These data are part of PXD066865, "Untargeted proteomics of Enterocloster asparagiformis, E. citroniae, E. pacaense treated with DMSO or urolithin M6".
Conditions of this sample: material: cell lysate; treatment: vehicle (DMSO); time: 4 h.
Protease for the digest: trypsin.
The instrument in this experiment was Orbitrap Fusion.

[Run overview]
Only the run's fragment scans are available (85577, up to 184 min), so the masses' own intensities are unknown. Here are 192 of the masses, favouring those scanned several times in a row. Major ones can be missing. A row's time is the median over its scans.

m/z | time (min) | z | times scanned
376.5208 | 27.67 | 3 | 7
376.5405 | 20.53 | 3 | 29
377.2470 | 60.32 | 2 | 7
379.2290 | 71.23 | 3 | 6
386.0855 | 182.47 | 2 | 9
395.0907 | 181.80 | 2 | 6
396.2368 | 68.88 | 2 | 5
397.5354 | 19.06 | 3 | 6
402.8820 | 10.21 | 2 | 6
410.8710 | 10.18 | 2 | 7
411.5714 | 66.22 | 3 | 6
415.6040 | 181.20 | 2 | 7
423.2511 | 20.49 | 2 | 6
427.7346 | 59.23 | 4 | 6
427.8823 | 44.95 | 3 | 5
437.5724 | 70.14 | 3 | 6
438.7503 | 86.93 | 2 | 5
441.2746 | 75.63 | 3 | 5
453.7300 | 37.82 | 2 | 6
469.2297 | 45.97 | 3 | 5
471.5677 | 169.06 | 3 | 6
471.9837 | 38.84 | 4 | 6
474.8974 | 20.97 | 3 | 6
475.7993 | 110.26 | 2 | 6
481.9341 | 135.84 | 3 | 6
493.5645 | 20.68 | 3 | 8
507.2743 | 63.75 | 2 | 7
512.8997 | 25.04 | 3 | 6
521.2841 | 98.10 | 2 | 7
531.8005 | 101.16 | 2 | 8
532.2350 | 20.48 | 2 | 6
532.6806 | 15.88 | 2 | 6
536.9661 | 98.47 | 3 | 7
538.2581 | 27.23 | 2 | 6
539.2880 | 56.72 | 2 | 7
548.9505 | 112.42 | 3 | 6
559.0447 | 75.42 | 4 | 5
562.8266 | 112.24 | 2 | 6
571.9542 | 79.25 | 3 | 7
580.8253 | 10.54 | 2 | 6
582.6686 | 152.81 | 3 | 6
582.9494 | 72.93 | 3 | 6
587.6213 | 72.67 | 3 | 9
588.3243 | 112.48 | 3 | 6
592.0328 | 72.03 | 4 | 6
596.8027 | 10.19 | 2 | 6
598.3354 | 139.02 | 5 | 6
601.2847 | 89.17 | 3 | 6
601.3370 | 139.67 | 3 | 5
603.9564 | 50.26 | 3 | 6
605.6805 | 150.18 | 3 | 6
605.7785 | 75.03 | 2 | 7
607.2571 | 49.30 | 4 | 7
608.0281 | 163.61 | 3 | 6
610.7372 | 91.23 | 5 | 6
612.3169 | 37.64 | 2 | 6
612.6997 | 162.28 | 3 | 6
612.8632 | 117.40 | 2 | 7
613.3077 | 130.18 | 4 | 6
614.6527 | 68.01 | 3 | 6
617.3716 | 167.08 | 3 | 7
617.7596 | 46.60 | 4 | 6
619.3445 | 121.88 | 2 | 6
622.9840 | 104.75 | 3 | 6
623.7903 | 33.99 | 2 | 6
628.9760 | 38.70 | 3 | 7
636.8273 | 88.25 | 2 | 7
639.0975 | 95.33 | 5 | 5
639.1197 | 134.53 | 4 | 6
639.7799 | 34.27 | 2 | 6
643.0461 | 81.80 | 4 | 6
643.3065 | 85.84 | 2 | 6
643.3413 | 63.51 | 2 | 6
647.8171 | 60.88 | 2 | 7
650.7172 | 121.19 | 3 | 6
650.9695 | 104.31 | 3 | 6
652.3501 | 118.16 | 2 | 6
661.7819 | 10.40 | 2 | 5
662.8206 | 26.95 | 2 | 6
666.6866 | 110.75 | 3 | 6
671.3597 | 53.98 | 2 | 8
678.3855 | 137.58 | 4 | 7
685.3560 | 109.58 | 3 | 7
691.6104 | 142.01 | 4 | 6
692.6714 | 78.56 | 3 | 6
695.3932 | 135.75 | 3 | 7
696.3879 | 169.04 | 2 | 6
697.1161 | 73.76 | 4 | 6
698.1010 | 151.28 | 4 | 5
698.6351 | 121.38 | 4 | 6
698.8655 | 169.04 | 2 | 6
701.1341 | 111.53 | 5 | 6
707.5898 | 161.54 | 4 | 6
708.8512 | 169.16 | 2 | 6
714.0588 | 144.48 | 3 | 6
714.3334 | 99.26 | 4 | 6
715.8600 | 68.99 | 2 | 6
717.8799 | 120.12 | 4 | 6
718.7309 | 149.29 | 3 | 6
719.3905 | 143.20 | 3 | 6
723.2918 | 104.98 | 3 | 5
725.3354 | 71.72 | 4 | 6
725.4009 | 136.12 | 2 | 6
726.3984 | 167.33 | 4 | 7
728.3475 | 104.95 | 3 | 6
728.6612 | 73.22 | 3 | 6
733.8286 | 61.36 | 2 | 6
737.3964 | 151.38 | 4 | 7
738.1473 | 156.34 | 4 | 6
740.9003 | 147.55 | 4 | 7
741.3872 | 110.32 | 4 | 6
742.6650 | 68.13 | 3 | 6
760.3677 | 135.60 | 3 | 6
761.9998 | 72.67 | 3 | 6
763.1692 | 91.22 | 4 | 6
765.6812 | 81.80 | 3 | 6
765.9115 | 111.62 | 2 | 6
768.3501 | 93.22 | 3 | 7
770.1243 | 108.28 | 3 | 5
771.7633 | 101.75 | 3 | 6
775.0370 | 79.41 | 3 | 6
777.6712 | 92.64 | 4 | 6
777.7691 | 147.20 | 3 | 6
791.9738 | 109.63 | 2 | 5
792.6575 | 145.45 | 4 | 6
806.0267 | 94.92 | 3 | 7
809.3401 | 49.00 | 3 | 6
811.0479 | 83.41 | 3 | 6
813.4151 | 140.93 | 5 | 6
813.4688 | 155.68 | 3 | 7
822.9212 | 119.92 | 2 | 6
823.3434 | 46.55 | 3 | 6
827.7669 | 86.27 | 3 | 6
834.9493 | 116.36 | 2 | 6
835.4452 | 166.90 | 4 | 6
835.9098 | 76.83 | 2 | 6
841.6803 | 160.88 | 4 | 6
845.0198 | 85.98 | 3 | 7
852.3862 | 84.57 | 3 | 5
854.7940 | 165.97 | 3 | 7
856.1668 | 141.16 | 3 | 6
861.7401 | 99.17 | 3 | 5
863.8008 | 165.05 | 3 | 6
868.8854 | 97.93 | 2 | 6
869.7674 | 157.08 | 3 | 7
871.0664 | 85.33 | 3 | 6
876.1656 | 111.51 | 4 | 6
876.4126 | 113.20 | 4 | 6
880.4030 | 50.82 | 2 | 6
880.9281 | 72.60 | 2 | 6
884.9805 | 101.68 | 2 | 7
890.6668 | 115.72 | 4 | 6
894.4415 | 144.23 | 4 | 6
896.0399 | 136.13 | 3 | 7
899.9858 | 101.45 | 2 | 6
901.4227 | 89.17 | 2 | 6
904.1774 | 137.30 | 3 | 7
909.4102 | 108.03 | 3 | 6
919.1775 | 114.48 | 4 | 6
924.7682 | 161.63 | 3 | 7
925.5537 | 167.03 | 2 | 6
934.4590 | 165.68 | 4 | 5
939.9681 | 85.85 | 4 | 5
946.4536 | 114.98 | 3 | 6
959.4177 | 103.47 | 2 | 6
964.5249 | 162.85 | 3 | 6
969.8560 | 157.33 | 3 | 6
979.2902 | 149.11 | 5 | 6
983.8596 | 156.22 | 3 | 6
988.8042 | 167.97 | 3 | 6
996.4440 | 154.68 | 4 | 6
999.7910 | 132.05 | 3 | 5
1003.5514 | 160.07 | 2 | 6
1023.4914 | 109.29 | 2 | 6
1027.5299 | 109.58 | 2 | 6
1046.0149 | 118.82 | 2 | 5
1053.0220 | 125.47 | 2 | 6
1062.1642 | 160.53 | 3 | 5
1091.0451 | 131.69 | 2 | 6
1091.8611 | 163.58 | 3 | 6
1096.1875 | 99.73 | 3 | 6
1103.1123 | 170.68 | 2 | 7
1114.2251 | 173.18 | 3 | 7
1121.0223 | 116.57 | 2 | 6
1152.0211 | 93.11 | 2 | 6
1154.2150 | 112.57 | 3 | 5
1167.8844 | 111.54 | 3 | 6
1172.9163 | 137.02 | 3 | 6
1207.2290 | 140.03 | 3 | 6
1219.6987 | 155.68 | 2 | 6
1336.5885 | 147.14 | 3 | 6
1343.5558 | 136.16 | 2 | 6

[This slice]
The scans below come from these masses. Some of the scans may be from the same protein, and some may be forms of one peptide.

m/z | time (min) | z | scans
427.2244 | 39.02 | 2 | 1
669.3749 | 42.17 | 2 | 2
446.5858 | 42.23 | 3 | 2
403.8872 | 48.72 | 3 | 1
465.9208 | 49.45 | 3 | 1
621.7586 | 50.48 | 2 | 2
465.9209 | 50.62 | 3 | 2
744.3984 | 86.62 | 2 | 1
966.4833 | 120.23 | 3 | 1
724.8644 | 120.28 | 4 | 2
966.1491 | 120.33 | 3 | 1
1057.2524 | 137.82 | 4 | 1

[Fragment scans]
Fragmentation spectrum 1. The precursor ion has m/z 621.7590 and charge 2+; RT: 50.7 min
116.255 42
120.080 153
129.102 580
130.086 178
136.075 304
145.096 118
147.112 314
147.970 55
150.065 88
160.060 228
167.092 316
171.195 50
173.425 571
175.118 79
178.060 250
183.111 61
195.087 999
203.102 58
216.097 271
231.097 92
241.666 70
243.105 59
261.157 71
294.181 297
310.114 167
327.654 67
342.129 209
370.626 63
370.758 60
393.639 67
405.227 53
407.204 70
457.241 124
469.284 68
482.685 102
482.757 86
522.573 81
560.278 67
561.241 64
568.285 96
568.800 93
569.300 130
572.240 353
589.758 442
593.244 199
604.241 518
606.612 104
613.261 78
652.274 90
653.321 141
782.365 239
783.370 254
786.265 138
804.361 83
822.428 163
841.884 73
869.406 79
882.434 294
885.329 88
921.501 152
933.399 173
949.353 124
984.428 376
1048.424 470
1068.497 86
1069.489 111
Annotation:
* 120.080 = immonium F
* 129.102 = y1-H2O
* 130.086 = y1-NH3
* 136.075 = immonium Y
* 147.112 = y1
* 167.092 = a2
* 195.087 = b2
* 294.181 = y2
* 310.114 = b3
* 393.639 = b7(2+)
* 457.241 = y3
* 589.758 = prec-CH4SO(2+)
* 593.244 = y9(2+)
* 786.265 = b7
* 804.361 = y6
* 869.406 = y7-CH4SO
* 885.329 = b8-CH4SO
* 933.399 = y7
* 984.428 = y8-CH4SO
* 1048.424 = y8
Peptide: GHDEAM[Oxidation]EYFK
How sure: secure
Source protein: Extracellular solute-binding protein (ABID13_003562, A0AA41FKY5, Enterocloster citroniae)

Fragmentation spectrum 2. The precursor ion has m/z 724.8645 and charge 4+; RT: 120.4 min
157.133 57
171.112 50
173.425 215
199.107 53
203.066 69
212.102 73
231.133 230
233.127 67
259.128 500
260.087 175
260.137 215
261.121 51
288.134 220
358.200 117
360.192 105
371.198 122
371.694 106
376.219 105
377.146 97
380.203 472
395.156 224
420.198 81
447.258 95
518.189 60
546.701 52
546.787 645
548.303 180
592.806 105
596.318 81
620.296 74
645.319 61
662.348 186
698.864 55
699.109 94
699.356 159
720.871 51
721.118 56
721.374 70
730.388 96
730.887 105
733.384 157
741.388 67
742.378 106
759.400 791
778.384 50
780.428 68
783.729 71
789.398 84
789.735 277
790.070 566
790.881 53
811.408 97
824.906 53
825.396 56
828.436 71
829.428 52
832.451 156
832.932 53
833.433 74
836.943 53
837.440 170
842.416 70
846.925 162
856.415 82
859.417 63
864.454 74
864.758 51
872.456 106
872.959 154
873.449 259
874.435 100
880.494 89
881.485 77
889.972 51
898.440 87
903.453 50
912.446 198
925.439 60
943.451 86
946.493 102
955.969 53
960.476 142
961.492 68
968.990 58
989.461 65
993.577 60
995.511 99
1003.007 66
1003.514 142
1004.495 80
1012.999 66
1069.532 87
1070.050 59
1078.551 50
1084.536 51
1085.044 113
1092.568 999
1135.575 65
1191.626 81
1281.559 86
Annotation:
* 260.137 = a2
* 288.134 = b2
* 371.198 = y8-H2O(2+)
* 371.694 = y8-NH3(2+)
* 376.219 = y4
* 380.203 = y8(2+)
* 447.258 = y5
* 518.189 = b4
* 548.303 = y6
* 645.319 = y7-NH3
* 662.348 = y7
* 741.388 = y8-H2O
* 742.378 = y8-NH3
* 759.400 = y8
* 783.729 = b20(3+)
* 846.925 = b14(2+)
* 856.415 = y9-NH3
* 873.449 = y9
* 889.972 = y17(2+)
* 903.453 = b15-H2O(2+)
* 912.446 = b15(2+)
* 943.451 = y10-NH3
* 960.476 = y10
* 968.990 = b16(2+)
* 989.461 = b8
* 1003.514 = b17-H2O(2+)
* 1069.532 = b18(2+)
* 1281.559 = b10
Peptide: TWDDLTKEEYKGLIMLSNPNTAGTAK
How sure: secure
Source protein: Extracellular solute-binding protein (ABID13_003562, A0AA41FKY5, Enterocloster citroniae)

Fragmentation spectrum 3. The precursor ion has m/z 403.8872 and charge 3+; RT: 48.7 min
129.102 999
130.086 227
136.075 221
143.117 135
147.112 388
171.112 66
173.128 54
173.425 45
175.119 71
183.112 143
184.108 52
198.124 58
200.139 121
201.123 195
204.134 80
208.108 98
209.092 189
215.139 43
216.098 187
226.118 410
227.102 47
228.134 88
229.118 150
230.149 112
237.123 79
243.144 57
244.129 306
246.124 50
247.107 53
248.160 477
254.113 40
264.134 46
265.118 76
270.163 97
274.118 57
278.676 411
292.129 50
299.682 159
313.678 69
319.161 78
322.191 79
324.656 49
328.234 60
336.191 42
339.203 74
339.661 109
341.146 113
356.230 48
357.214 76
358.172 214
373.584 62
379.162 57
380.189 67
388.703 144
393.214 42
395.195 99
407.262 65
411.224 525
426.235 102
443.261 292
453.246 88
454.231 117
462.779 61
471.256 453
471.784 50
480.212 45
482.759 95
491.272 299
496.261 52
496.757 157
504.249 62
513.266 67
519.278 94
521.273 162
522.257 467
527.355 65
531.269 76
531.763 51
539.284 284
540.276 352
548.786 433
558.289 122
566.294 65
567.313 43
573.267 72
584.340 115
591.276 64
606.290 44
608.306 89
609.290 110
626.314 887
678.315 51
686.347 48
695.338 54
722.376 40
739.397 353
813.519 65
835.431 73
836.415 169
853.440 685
Annotation:
* 129.102 = y1-H2O
* 130.086 = y1-NH3
* 136.075 = immonium Y
* 147.112 = y1
* 200.139 = internal NI-CO
* 201.123 = a2
* 216.098 = internal SQ
* 228.134 = internal NI
* 229.118 = b2
* 230.149 = y2-H2O
* 237.123 = internal YT-CO
* 243.144 = internal KN
* 244.129 = internal DK
* 247.107 = internal YT-H2O
* 248.160 = y2
* 264.134 = internal QY-CO
* 265.118 = internal YT
* 292.129 = internal QY
* 336.191 = b6(2+)
* 339.203 = b3-H2O
* 356.230 = internal KNI
* 357.214 = b3
* 358.172 = internal DKN
* 379.162 = internal SQY
* 393.214 = y3-H2O
* 411.224 = y3
* 443.261 = a4
* 453.246 = b4-H2O
* 454.231 = b4-NH3
* 471.256 = b4
* 480.212 = internal SQYT
* 482.759 = y8-NH3(2+)
* 491.272 = y8(2+)
* 521.273 = y4-H2O
* 522.257 = y4-NH3
* 539.284 = y4
* 540.276 = y9-NH3(2+)
* 548.786 = y9(2+)
* 567.313 = b5-NH3
* 584.340 = b5
* 608.306 = y5-H2O
* 609.290 = y5-NH3
* 626.314 = y5
* 722.376 = y6-NH3
* 739.397 = y6
* 835.431 = y7-H2O
* 836.415 = y7-NH3
* 853.440 = y7
Peptide: LDKNISQYTK
How sure: secure
Source protein: Extracellular solute-binding protein (ABID13_003562, A0AA41FKY5, Enterocloster citroniae)

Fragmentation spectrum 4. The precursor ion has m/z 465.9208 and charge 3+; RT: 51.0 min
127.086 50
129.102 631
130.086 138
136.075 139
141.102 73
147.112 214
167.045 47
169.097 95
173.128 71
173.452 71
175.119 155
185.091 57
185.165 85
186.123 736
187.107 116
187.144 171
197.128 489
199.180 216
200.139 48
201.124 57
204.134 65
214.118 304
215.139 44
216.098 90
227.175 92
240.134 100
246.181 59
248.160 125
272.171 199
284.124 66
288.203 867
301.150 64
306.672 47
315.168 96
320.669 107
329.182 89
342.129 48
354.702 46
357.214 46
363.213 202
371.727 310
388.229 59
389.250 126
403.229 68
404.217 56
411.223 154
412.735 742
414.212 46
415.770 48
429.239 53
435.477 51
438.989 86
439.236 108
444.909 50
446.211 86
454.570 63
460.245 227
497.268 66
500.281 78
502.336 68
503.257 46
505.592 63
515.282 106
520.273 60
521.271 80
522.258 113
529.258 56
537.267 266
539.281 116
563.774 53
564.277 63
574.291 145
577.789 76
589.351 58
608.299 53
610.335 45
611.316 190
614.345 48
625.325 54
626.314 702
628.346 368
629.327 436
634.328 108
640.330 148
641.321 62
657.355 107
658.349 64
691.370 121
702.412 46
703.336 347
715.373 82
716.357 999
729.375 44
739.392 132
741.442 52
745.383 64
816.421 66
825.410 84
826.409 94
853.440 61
Compared with scan 3, this peptide measures about 186.10 Da heavier. The peaks in common include scan 3's y1, y2, y3, y4, y5, y6 and y7. Shifted by that mass, divided by the ion's charge: scan 3's b4 to 657.355 (b5 here), b6(2+) to 429.239 (b7(2+) here).
Annotation:
* 129.102 = y1-H2O
* 130.086 = y1-NH3
* 136.075 = immonium Y
* 147.112 = y1
* 248.160 = y2
* 315.168 = internal NIS
* 320.669 = b5-NH3(2+)
* 329.182 = b5(2+)
* 357.214 = b3
* 411.223 = y3
* 429.239 = b7(2+)
* 460.245 = prec-NH3(3+)
* 520.273 = y8(2+)
* 521.271 = y4-H2O
* 522.258 = y4-NH3
* 529.258 = internal LDK[Carboxymethyl]N
* 539.281 = y4
* 577.789 = y9(2+)
* 608.299 = y5-H2O
* 625.325 = b10(2+)
* 626.314 = y5
* 634.328 = y10(2+)
* 640.330 = b5-NH3
* 657.355 = b5
* 739.392 = y6
* 853.440 = y7
Peptide: KLDK[Carboxymethyl]NISQYTK
How sure: favoured
Source protein: Extracellular solute-binding protein (ABID13_003562, A0AA41FKY5, Enterocloster citroniae), if the peptide is right

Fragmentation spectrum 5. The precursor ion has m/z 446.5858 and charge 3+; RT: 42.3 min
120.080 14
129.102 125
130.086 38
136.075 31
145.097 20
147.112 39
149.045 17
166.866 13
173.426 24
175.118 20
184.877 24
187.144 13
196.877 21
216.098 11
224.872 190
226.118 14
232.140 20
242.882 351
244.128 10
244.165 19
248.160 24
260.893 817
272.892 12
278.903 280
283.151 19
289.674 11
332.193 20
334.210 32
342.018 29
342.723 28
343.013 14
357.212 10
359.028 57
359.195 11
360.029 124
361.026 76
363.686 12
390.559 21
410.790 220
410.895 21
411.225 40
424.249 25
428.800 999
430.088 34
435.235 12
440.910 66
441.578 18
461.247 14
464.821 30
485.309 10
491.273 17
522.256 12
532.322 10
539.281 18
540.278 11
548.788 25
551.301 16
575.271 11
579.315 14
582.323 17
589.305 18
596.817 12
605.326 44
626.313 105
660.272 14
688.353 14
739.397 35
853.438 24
Compared with scan 3, this peptide measures about 128.10 Da heavier. Shared peaks include scan 3's y2, y3, y4, y5, y6, y7, y8(2+) and y9(2+). Moved by the same mass: that scan's b2 to 357.212 (b3 here), b3 to 485.309 (b4 here).
Annotation:
* 129.102 = y1-H2O
* 130.086 = y1-NH3
* 136.075 = immonium Y
* 147.112 = y1
* 248.160 = y2
* 357.212 = b3
* 411.225 = y3
* 440.910 = prec-NH3(3+)
* 485.309 = b4
* 491.273 = y8(2+)
* 522.256 = y4-NH3
* 539.281 = y4
* 540.278 = y9-NH3(2+)
* 548.788 = y9(2+)
* 582.323 = b5-NH3
* 596.817 = y10-NH3(2+)
* 605.326 = y10(2+)
* 626.313 = y5
* 739.397 = y6
* 853.438 = y7
Peptide: KLDKNISQYTK
How sure: probable
Source protein: Extracellular solute-binding protein (ABID13_003562, A0AA41FKY5, Enterocloster citroniae)

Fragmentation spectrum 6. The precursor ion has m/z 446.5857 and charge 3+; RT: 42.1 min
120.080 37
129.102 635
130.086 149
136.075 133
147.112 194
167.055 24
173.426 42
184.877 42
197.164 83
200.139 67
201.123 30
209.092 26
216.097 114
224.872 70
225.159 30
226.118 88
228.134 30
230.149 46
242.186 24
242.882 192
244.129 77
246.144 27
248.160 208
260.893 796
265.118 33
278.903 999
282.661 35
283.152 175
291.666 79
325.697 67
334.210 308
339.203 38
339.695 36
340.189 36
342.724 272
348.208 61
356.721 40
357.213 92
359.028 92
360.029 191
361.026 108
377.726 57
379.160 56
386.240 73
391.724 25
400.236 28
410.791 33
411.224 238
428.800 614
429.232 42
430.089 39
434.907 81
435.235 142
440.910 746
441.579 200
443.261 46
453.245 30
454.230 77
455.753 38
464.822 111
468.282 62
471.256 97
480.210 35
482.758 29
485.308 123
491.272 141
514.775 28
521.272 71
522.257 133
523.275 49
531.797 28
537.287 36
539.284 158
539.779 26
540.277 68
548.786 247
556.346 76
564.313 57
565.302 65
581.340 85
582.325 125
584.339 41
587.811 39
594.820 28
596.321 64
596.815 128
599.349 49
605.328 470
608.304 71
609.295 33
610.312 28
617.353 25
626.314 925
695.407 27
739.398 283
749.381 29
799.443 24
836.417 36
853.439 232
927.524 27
Same precursor as scan 5 and at about the same time. The peaks in common include scan 5's y3, y4, y5, y6, y7, y8(2+), y9(2+) and y10(2+).
Annotation:
* 129.102 = y1-H2O
* 130.086 = y1-NH3
* 136.075 = immonium Y
* 147.112 = y1
* 200.139 = internal NI-CO
* 201.123 = internal IS
* 216.097 = internal SQ
* 225.159 = b2-NH3
* 228.134 = internal NI
* 230.149 = y2-H2O
* 242.186 = b2
* 244.129 = internal DK
* 248.160 = y2
* 265.118 = internal YT
* 291.666 = b5-NH3(2+)
* 339.203 = b3-H2O
* 340.189 = b3-NH3
* 348.208 = b6-NH3(2+)
* 356.721 = b6(2+)
* 357.213 = b3
* 379.160 = internal SQY
* 391.724 = b7-NH3(2+)
* 400.236 = b7(2+)
* 411.224 = y3
* 440.910 = prec-NH3(3+)
* 443.261 = internal KNIS
* 455.753 = b8-NH3(2+)
* 468.282 = b4-NH3
* 471.256 = internal LDKN
* 480.210 = internal SQYT
* 482.758 = y8-NH3(2+)
* 485.308 = b4
* 491.272 = y8(2+)
* 521.272 = y4-H2O
* 522.257 = y4-NH3
* 537.287 = b9-NH3(2+)
* 539.284 = y4
* 539.779 = y9-H2O(2+)
* 548.786 = y9(2+)
* 581.340 = b5-H2O
* 582.325 = b5-NH3
* 587.811 = b10-NH3(2+)
* 596.321 = b10(2+)
* 596.815 = y10-NH3(2+)
* 599.349 = b5
* 605.328 = y10(2+)
* 608.304 = y5-H2O
* 626.314 = y5
* 695.407 = b6-NH3
* 739.398 = y6
* 836.417 = y7-NH3
* 853.439 = y7
* 927.524 = b8
Peptide: KLDKNISQYTK
How sure: secure
Source protein: Extracellular solute-binding protein (ABID13_003562, A0AA41FKY5, Enterocloster citroniae)

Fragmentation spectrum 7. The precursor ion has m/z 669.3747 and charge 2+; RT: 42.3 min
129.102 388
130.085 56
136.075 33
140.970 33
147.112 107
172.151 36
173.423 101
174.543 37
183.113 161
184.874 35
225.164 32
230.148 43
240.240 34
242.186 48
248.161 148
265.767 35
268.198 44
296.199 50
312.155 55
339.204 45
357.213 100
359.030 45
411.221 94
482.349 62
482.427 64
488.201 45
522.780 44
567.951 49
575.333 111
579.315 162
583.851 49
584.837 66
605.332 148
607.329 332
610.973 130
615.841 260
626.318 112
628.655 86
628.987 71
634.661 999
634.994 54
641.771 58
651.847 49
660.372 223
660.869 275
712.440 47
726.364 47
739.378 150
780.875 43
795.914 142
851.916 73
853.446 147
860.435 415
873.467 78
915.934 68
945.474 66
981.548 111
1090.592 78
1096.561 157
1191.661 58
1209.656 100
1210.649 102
Same neutral mass as scan 6, in a different charge state and at about the same time. The peaks in common include scan 6's b2, b3, y1, y2, y3, y5, y7 and y10(2+).
Annotation:
* 129.102 = y1-H2O
* 130.085 = y1-NH3
* 136.075 = immonium Y
* 147.112 = y1
* 230.148 = y2-H2O
* 242.186 = b2
* 248.161 = y2
* 339.204 = b3-H2O
* 357.213 = b3
* 411.221 = y3
* 605.332 = y10(2+)
* 626.318 = y5
* 660.372 = prec-H2O(2+)
* 660.869 = prec-NH3(2+)
* 712.440 = b6
* 853.446 = y7
* 981.548 = y8
* 1090.592 = b9
* 1096.561 = y9
* 1209.656 = y10
* 1210.649 = y10 M+1
Peptide: KLDKNISQYTK
How sure: secure
Source protein: Extracellular solute-binding protein (ABID13_003562, A0AA41FKY5, Enterocloster citroniae)

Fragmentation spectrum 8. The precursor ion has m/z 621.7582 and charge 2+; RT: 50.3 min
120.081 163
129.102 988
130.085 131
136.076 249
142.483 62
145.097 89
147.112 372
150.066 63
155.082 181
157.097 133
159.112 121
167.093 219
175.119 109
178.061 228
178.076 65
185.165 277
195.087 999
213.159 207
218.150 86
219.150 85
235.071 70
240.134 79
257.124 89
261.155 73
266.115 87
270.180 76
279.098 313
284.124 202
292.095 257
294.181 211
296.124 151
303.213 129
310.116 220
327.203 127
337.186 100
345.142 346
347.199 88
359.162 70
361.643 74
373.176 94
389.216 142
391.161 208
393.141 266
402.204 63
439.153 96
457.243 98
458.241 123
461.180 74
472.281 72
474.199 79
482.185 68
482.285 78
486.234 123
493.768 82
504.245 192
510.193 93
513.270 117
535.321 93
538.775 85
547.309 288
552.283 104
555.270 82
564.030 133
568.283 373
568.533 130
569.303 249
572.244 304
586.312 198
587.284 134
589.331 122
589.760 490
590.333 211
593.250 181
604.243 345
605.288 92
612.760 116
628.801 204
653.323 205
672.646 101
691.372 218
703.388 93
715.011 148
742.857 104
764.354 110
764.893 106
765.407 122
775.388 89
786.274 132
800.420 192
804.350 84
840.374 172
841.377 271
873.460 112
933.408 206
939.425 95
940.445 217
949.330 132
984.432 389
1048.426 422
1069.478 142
Same precursor as scan 1 and at about the same time. Shared peaks include that scan's b7, y1, y2, y3, y6, y7, y8 and y9(2+).
Annotation:
* 120.081 = immonium F
* 129.102 = y1-H2O
* 130.085 = y1-NH3
* 136.076 = immonium Y
* 147.112 = y1
* 167.093 = a2
* 195.087 = b2
* 294.181 = y2
* 310.116 = b3
* 439.153 = b4
* 457.243 = y3
* 510.193 = b5
* 568.283 = y4-H2O
* 589.760 = prec-CH4SO(2+)
* 593.250 = y9(2+)
* 612.760 = prec-H2O(2+)
* 786.274 = b7
* 804.350 = y6
* 933.408 = y7
* 949.330 = b8
* 984.432 = y8-CH4SO
* 1048.426 = y8
Peptide: GHDEAM[Oxidation]EYFK
How sure: secure
Source protein: Extracellular solute-binding protein (ABID13_003562, A0AA41FKY5, Enterocloster citroniae)

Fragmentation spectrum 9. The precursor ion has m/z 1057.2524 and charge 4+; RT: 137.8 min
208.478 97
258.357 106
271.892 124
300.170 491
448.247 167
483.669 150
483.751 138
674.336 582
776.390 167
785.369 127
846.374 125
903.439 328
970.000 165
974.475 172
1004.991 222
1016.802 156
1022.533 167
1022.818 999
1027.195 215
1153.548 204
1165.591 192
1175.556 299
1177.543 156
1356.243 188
Annotation:
* 300.170 = b2
* 448.247 = y4
* 674.336 = y6
* 776.390 = b6
* 785.369 = y7-NH3
* 903.439 = y8
* 970.000 = y17(2+)
* 974.475 = y9
* 1004.991 = y18-NH3(2+)
* 1175.556 = y11
Peptide: LWIEYALSPDC[+58.0055]VDHAKEN[+0.9840]GSYQFLVLSNATQPEEATK
How sure: uncertain
Source protein: Extracellular solute-binding protein (ABID13_003562, A0AA41FKY5, Enterocloster citroniae), if the peptide is right

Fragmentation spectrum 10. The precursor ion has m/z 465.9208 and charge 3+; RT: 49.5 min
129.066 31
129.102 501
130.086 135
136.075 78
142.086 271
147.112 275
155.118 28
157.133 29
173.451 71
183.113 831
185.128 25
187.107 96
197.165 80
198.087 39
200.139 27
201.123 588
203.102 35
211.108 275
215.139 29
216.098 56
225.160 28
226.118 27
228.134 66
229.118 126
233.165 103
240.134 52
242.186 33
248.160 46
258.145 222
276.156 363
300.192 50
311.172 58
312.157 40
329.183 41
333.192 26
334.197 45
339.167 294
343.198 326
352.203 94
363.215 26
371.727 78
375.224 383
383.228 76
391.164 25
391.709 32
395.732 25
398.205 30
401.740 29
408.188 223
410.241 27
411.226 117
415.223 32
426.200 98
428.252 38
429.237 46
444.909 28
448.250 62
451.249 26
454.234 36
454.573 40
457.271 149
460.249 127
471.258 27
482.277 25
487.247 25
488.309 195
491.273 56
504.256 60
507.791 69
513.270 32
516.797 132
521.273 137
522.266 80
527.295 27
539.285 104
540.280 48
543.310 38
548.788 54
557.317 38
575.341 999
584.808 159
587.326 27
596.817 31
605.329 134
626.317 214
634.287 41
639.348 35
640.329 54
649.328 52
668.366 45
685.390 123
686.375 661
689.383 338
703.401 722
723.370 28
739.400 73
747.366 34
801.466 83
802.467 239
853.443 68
Compared with scan 5, the neutral mass is about 58.00 Da heavier. Recurring here: that scan's y3, y4, y5, y6, y7, y8(2+), y9(2+) and y10(2+). Shifted by that mass: scan 5's b3 to 415.223, b4 to 543.310.
Annotation:
* 129.102 = y1-H2O
* 130.086 = y1-NH3
* 136.075 = immonium Y
* 142.086 = b2-NH3(2+)
* 147.112 = y1
* 248.160 = y2
* 300.192 = b2
* 329.183 = b5(2+)
* 411.226 = y3
* 415.223 = b3
* 429.237 = b7(2+)
* 460.249 = prec-NH3(3+)
* 491.273 = y8(2+)
* 521.273 = y4-H2O
* 539.285 = y4
* 540.280 = y9-NH3(2+)
* 543.310 = b4
* 548.788 = y9(2+)
* 596.817 = y10-NH3(2+)
* 605.329 = y10(2+)
* 626.317 = y5
* 639.348 = b5-H2O
* 640.329 = b5-NH3
* 739.400 = y6
* 853.443 = y7
Peptide: K[Carboxymethyl]LDKNISQYTK
How sure: favoured
Source protein: Extracellular solute-binding protein (ABID13_003562, A0AA41FKY5, Enterocloster citroniae), if the peptide is right

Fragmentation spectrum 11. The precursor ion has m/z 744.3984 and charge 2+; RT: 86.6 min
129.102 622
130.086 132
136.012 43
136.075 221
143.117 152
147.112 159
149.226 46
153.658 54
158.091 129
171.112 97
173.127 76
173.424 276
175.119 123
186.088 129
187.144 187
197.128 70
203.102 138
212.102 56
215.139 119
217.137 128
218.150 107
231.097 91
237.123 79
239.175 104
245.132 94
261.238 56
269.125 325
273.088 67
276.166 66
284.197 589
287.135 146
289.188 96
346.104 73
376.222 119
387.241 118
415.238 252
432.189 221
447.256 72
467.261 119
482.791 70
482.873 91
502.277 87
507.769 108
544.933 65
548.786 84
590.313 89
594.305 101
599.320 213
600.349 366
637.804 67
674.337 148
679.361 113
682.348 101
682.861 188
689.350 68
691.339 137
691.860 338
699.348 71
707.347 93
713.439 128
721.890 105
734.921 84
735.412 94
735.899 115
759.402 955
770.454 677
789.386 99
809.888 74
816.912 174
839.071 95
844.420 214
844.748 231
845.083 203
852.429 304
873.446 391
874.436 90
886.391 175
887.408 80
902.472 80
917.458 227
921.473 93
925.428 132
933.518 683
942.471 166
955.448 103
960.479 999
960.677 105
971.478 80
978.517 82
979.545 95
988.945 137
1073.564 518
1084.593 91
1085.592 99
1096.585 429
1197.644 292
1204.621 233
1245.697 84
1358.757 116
Against scan 2, the neutral mass is about 1408.65 Da lighter. Recurring here: scan 2's y4, y5, y8, y9 and y10.
Annotation:
* 129.102 = y1-H2O
* 130.086 = y1-NH3
* 143.117 = a2
* 147.112 = y1
* 171.112 = b2
* 218.150 = y2
* 269.125 = internal NTA-H2O
* 284.197 = b3
* 287.135 = internal NTA
* 376.222 = y4
* 387.241 = a4
* 415.238 = b4
* 447.256 = y5
* 759.402 = y8
* 873.446 = y9
* 942.471 = y10-H2O
* 960.479 = y10
* 1073.564 = y11
Peptide: GLIMLSNPNTAGTAK
How sure: secure
Source protein: Extracellular solute-binding protein (ABID13_003562, A0AA41FKY5, Enterocloster citroniae)

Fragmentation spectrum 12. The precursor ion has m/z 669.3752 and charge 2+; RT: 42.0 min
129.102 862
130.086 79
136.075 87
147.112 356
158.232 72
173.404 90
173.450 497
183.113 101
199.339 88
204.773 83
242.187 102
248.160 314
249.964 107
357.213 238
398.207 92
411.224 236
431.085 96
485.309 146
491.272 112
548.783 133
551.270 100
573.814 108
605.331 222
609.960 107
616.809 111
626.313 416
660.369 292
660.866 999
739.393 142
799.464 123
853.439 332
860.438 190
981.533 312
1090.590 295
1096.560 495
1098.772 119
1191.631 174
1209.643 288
The same neutral mass as scan 5, in a different charge state and at about the same time. The peaks in common include that scan's y2, y3, y5, y6, y7, y8(2+), y9(2+) and y10(2+).
Annotation:
* 129.102 = y1-H2O
* 130.086 = y1-NH3
* 136.075 = immonium Y
* 147.112 = y1
* 242.187 = b2
* 248.160 = y2
* 357.213 = b3
* 411.224 = y3
* 485.309 = b4
* 491.272 = y8(2+)
* 548.783 = y9(2+)
* 605.331 = y10(2+)
* 626.313 = y5
* 660.369 = prec-H2O(2+)
* 660.866 = prec-NH3(2+)
* 739.393 = y6
* 799.464 = b7
* 853.439 = y7
* 981.533 = y8
* 1090.590 = b9
* 1096.560 = y9
* 1191.631 = b10
* 1209.643 = y10
Peptide: KLDKNISQYTK
How sure: secure
Source protein: Extracellular solute-binding protein (ABID13_003562, A0AA41FKY5, Enterocloster citroniae)

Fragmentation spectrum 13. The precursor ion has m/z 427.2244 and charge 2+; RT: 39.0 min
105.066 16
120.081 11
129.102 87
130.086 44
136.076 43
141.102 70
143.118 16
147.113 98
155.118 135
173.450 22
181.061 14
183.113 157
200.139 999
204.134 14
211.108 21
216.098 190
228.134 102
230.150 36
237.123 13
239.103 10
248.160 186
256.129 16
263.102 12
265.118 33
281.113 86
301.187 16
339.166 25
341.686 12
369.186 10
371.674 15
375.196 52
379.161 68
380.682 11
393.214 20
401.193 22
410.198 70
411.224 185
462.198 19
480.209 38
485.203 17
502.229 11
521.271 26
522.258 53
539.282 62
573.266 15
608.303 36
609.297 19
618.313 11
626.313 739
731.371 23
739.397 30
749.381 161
Against scan 3, this peptide measures about 356.21 Da lighter. Shared peaks include scan 3's y1, y2, y3, y4, y5 and y6. Moved by the same mass: scan 3's b5 to 228.134 (b2 here).
Annotation:
* 129.102 = y1-H2O
* 130.086 = y1-NH3
* 136.076 = immonium Y
* 147.113 = y1
* 200.139 = a2
* 211.108 = b2-NH3
* 216.098 = internal SQ
* 228.134 = b2
* 230.150 = y2-H2O
* 237.123 = internal YT-CO
* 248.160 = y2
* 265.118 = internal YT
* 379.161 = internal SQY
* 393.214 = y3-H2O
* 411.224 = y3
* 480.209 = internal SQYT
* 521.271 = y4-H2O
* 522.258 = y4-NH3
* 539.282 = y4
* 608.303 = y5-H2O
* 626.313 = y5
* 739.397 = y6
Peptide: NISQYTK
How sure: secure
Source protein: Extracellular solute-binding protein (ABID13_003562, A0AA41FKY5, Enterocloster citroniae)

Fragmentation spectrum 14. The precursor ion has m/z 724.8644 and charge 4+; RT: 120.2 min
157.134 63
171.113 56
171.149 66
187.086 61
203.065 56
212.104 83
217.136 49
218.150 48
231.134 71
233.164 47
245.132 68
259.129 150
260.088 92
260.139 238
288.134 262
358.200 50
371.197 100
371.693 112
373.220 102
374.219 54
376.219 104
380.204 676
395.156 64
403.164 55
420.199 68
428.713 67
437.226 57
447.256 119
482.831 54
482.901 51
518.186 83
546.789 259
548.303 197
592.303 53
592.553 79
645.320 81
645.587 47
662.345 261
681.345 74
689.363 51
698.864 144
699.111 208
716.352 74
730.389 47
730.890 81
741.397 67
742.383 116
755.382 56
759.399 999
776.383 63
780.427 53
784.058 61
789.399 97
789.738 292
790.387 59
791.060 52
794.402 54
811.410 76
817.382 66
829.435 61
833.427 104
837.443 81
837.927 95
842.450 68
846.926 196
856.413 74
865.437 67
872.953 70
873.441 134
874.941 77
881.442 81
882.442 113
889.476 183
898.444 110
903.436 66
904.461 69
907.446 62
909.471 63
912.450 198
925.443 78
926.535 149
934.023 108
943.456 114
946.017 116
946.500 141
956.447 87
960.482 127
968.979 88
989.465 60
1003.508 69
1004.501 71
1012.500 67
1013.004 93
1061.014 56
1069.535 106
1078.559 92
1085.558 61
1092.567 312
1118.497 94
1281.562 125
Same precursor as scan 2 and at about the same time. Recurring here: that scan's y4, y5, y6, y7, y8, y8(2+), y9 and y10.
Annotation:
* 171.113 = internal GL
* 212.104 = internal NP
* 217.136 = internal IM-CO
* 218.150 = y2
* 245.132 = internal IM
* 260.139 = a2
* 288.134 = b2
* 371.197 = y8-H2O(2+)
* 371.693 = y8-NH3(2+)
* 376.219 = y4
* 380.204 = y8(2+)
* 403.164 = b3
* 428.713 = y9-NH3(2+)
* 437.226 = y9(2+)
* 447.256 = y5
* 518.186 = b4
* 548.303 = y6
* 645.320 = y7-NH3
* 662.345 = y7
* 741.397 = y8-H2O
* 759.399 = y8
* 790.387 = b13(2+)
* 837.927 = b14-H2O(2+)
* 846.926 = b14(2+)
* 856.413 = y9-NH3
* 873.441 = y9
* 903.436 = b15-H2O(2+)
* 912.450 = b15(2+)
* 943.456 = y10-NH3
* 960.482 = y10
* 968.979 = b16(2+)
* 989.465 = b8
* 1003.508 = b17-H2O(2+)
* 1012.500 = b17(2+)
* 1013.004 = b17(2+) M+1
* 1061.014 = b18-NH3(2+)
* 1069.535 = b18(2+)
* 1118.497 = b9
* 1281.562 = b10
Peptide: TWDDLTKEEYKGLIMLSNPNTAGTAK
How sure: secure
Source protein: Extracellular solute-binding protein (ABID13_003562, A0AA41FKY5, Enterocloster citroniae)

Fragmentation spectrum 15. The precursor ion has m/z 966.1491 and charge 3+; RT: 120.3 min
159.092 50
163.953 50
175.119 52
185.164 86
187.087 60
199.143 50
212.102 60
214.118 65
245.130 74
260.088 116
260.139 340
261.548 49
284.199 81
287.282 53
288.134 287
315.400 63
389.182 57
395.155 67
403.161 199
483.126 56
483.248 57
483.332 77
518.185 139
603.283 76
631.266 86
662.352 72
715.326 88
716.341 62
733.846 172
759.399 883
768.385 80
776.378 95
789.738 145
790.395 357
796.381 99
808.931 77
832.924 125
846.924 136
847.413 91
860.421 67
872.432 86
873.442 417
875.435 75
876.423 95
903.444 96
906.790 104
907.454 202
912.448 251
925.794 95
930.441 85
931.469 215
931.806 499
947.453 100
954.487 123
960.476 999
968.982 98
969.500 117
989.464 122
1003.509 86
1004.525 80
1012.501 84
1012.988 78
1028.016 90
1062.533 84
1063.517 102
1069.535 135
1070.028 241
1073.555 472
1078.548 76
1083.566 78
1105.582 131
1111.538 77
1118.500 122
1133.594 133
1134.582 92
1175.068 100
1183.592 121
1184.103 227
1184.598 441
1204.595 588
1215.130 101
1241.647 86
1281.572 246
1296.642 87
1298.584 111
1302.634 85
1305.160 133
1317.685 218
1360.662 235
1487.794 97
Same neutral mass as scan 14, at another charge and at about the same time. Recurring here: scan 14's b15(2+), b16(2+), b17(2+), b18(2+), y7, y8, y9 and y10.
Annotation:
* 159.092 = immonium W
* 212.102 = internal NP
* 245.130 = internal IM
* 260.139 = a2
* 284.199 = internal GLI
* 288.134 = b2
* 403.161 = b3
* 518.185 = b4
* 631.266 = b5
* 662.352 = y7
* 733.846 = b12(2+)
* 759.399 = y8
* 790.395 = b13(2+)
* 846.924 = b14(2+)
* 860.421 = b7
* 873.442 = y9
* 903.444 = b15-H2O(2+)
* 912.448 = b15(2+)
* 954.487 = y18(2+)
* 960.476 = y10
* 968.982 = b16(2+)
* 989.464 = b8
* 1003.509 = b17-H2O(2+)
* 1012.501 = b17(2+)
* 1069.535 = b18(2+)
* 1070.028 = b18(2+) M+1
* 1073.555 = y11
* 1118.500 = b9
* 1133.594 = y21(2+)
* 1175.068 = b20(2+)
* 1204.595 = y12
* 1281.572 = b10
* 1296.642 = y24-NH3(2+)
* 1305.160 = y24(2+)
* 1317.685 = y13
* 1487.794 = y15
Peptide: TWDDLTKEEYKGLIMLSNPNTAGTAK
How sure: secure
Source protein: Extracellular solute-binding protein (ABID13_003562, A0AA41FKY5, Enterocloster citroniae)

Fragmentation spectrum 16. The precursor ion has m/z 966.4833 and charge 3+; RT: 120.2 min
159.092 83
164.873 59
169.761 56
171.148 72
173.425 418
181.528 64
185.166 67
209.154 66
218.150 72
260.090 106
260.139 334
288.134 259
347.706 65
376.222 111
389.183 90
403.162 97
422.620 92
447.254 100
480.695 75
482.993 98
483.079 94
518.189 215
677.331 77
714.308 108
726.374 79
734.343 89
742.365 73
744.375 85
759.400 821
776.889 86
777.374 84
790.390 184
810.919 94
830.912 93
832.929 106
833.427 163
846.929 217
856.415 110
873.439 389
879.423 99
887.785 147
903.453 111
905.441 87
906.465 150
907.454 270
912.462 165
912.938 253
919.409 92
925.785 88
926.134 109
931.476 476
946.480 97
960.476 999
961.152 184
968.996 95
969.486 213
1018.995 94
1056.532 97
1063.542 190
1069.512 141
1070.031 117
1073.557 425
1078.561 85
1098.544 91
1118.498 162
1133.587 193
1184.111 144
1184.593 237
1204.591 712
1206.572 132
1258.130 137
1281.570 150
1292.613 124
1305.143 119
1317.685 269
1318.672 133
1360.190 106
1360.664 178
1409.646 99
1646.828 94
Annotation:
* 159.092 = immonium W
* 218.150 = y2
* 260.139 = a2
* 288.134 = b2
* 376.222 = y4
* 403.162 = b3
* 447.254 = y5
* 518.189 = b4
* 714.308 = b6-H2O
* 742.365 = y8-NH3
* 759.400 = y8
* 790.390 = b13(2+)
* 846.929 = b14(2+)
* 856.415 = y9-NH3
* 873.439 = y9
* 903.453 = b15-H2O(2+)
* 912.462 = b15(2+)
* 960.476 = y10
* 968.996 = b16(2+)
* 1056.532 = y11-NH3
* 1069.512 = b18(2+)
* 1073.557 = y11
* 1118.498 = b9
* 1133.587 = y21(2+)
* 1204.591 = y12
* 1281.570 = b10
* 1305.143 = y24(2+)
* 1317.685 = y13
* 1409.646 = b11
Peptide: TWDDLTKEEYKGLIMLSNPNTAGTAK with an M+1 precursor
How sure: secure
Source protein: Extracellular solute-binding protein (ABID13_003562, A0AA41FKY5, Enterocloster citroniae)

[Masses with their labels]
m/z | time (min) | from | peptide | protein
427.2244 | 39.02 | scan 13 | NISQYTK | Extracellular solute-binding protein (A0AA41FKY5)
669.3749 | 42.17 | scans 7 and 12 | KLDKNISQYTK | Extracellular solute-binding protein (A0AA41FKY5)
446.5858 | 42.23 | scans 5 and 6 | KLDKNISQYTK | Extracellular solute-binding protein (A0AA41FKY5)
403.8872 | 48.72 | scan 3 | LDKNISQYTK | Extracellular solute-binding protein (A0AA41FKY5)
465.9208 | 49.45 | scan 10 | K[Carboxymethyl]LDKNISQYTK (uncertain) | Extracellular solute-binding protein (A0AA41FKY5), if the peptide is right
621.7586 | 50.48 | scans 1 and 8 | GHDEAM[Oxidation]EYFK | Extracellular solute-binding protein (A0AA41FKY5)
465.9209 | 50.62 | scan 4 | KLDK[Carboxymethyl]NISQYTK (uncertain) | Extracellular solute-binding protein (A0AA41FKY5), if the peptide is right
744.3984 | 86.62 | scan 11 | GLIMLSNPNTAGTAK | Extracellular solute-binding protein (A0AA41FKY5)
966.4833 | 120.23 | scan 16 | TWDDLTKEEYKGLIMLSNPNTAGTAK with an M+1 precursor | Extracellular solute-binding protein (A0AA41FKY5)
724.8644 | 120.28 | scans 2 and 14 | TWDDLTKEEYKGLIMLSNPNTAGTAK | Extracellular solute-binding protein (A0AA41FKY5)
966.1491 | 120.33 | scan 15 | TWDDLTKEEYKGLIMLSNPNTAGTAK | Extracellular solute-binding protein (A0AA41FKY5)
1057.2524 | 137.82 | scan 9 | LWIEYALSPDC[+58.0055]VDHAKEN[+0.9840]GSYQFLVLSNATQPEEATK (uncertain) | Extracellular solute-binding protein (A0AA41FKY5), if the peptide is right

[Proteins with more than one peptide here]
- Scans 1, 2, 3, 5, 6, 7, 8, 11, 12, 13, 14, 15 and 16: 6 peptides of Extracellular solute-binding protein (ABID13_003562, A0AA41FKY5, Enterocloster citroniae). These scans cover residues 195-220 and 231-251 of its 398 residues. Scans 4, 9 and 10 may belong here too.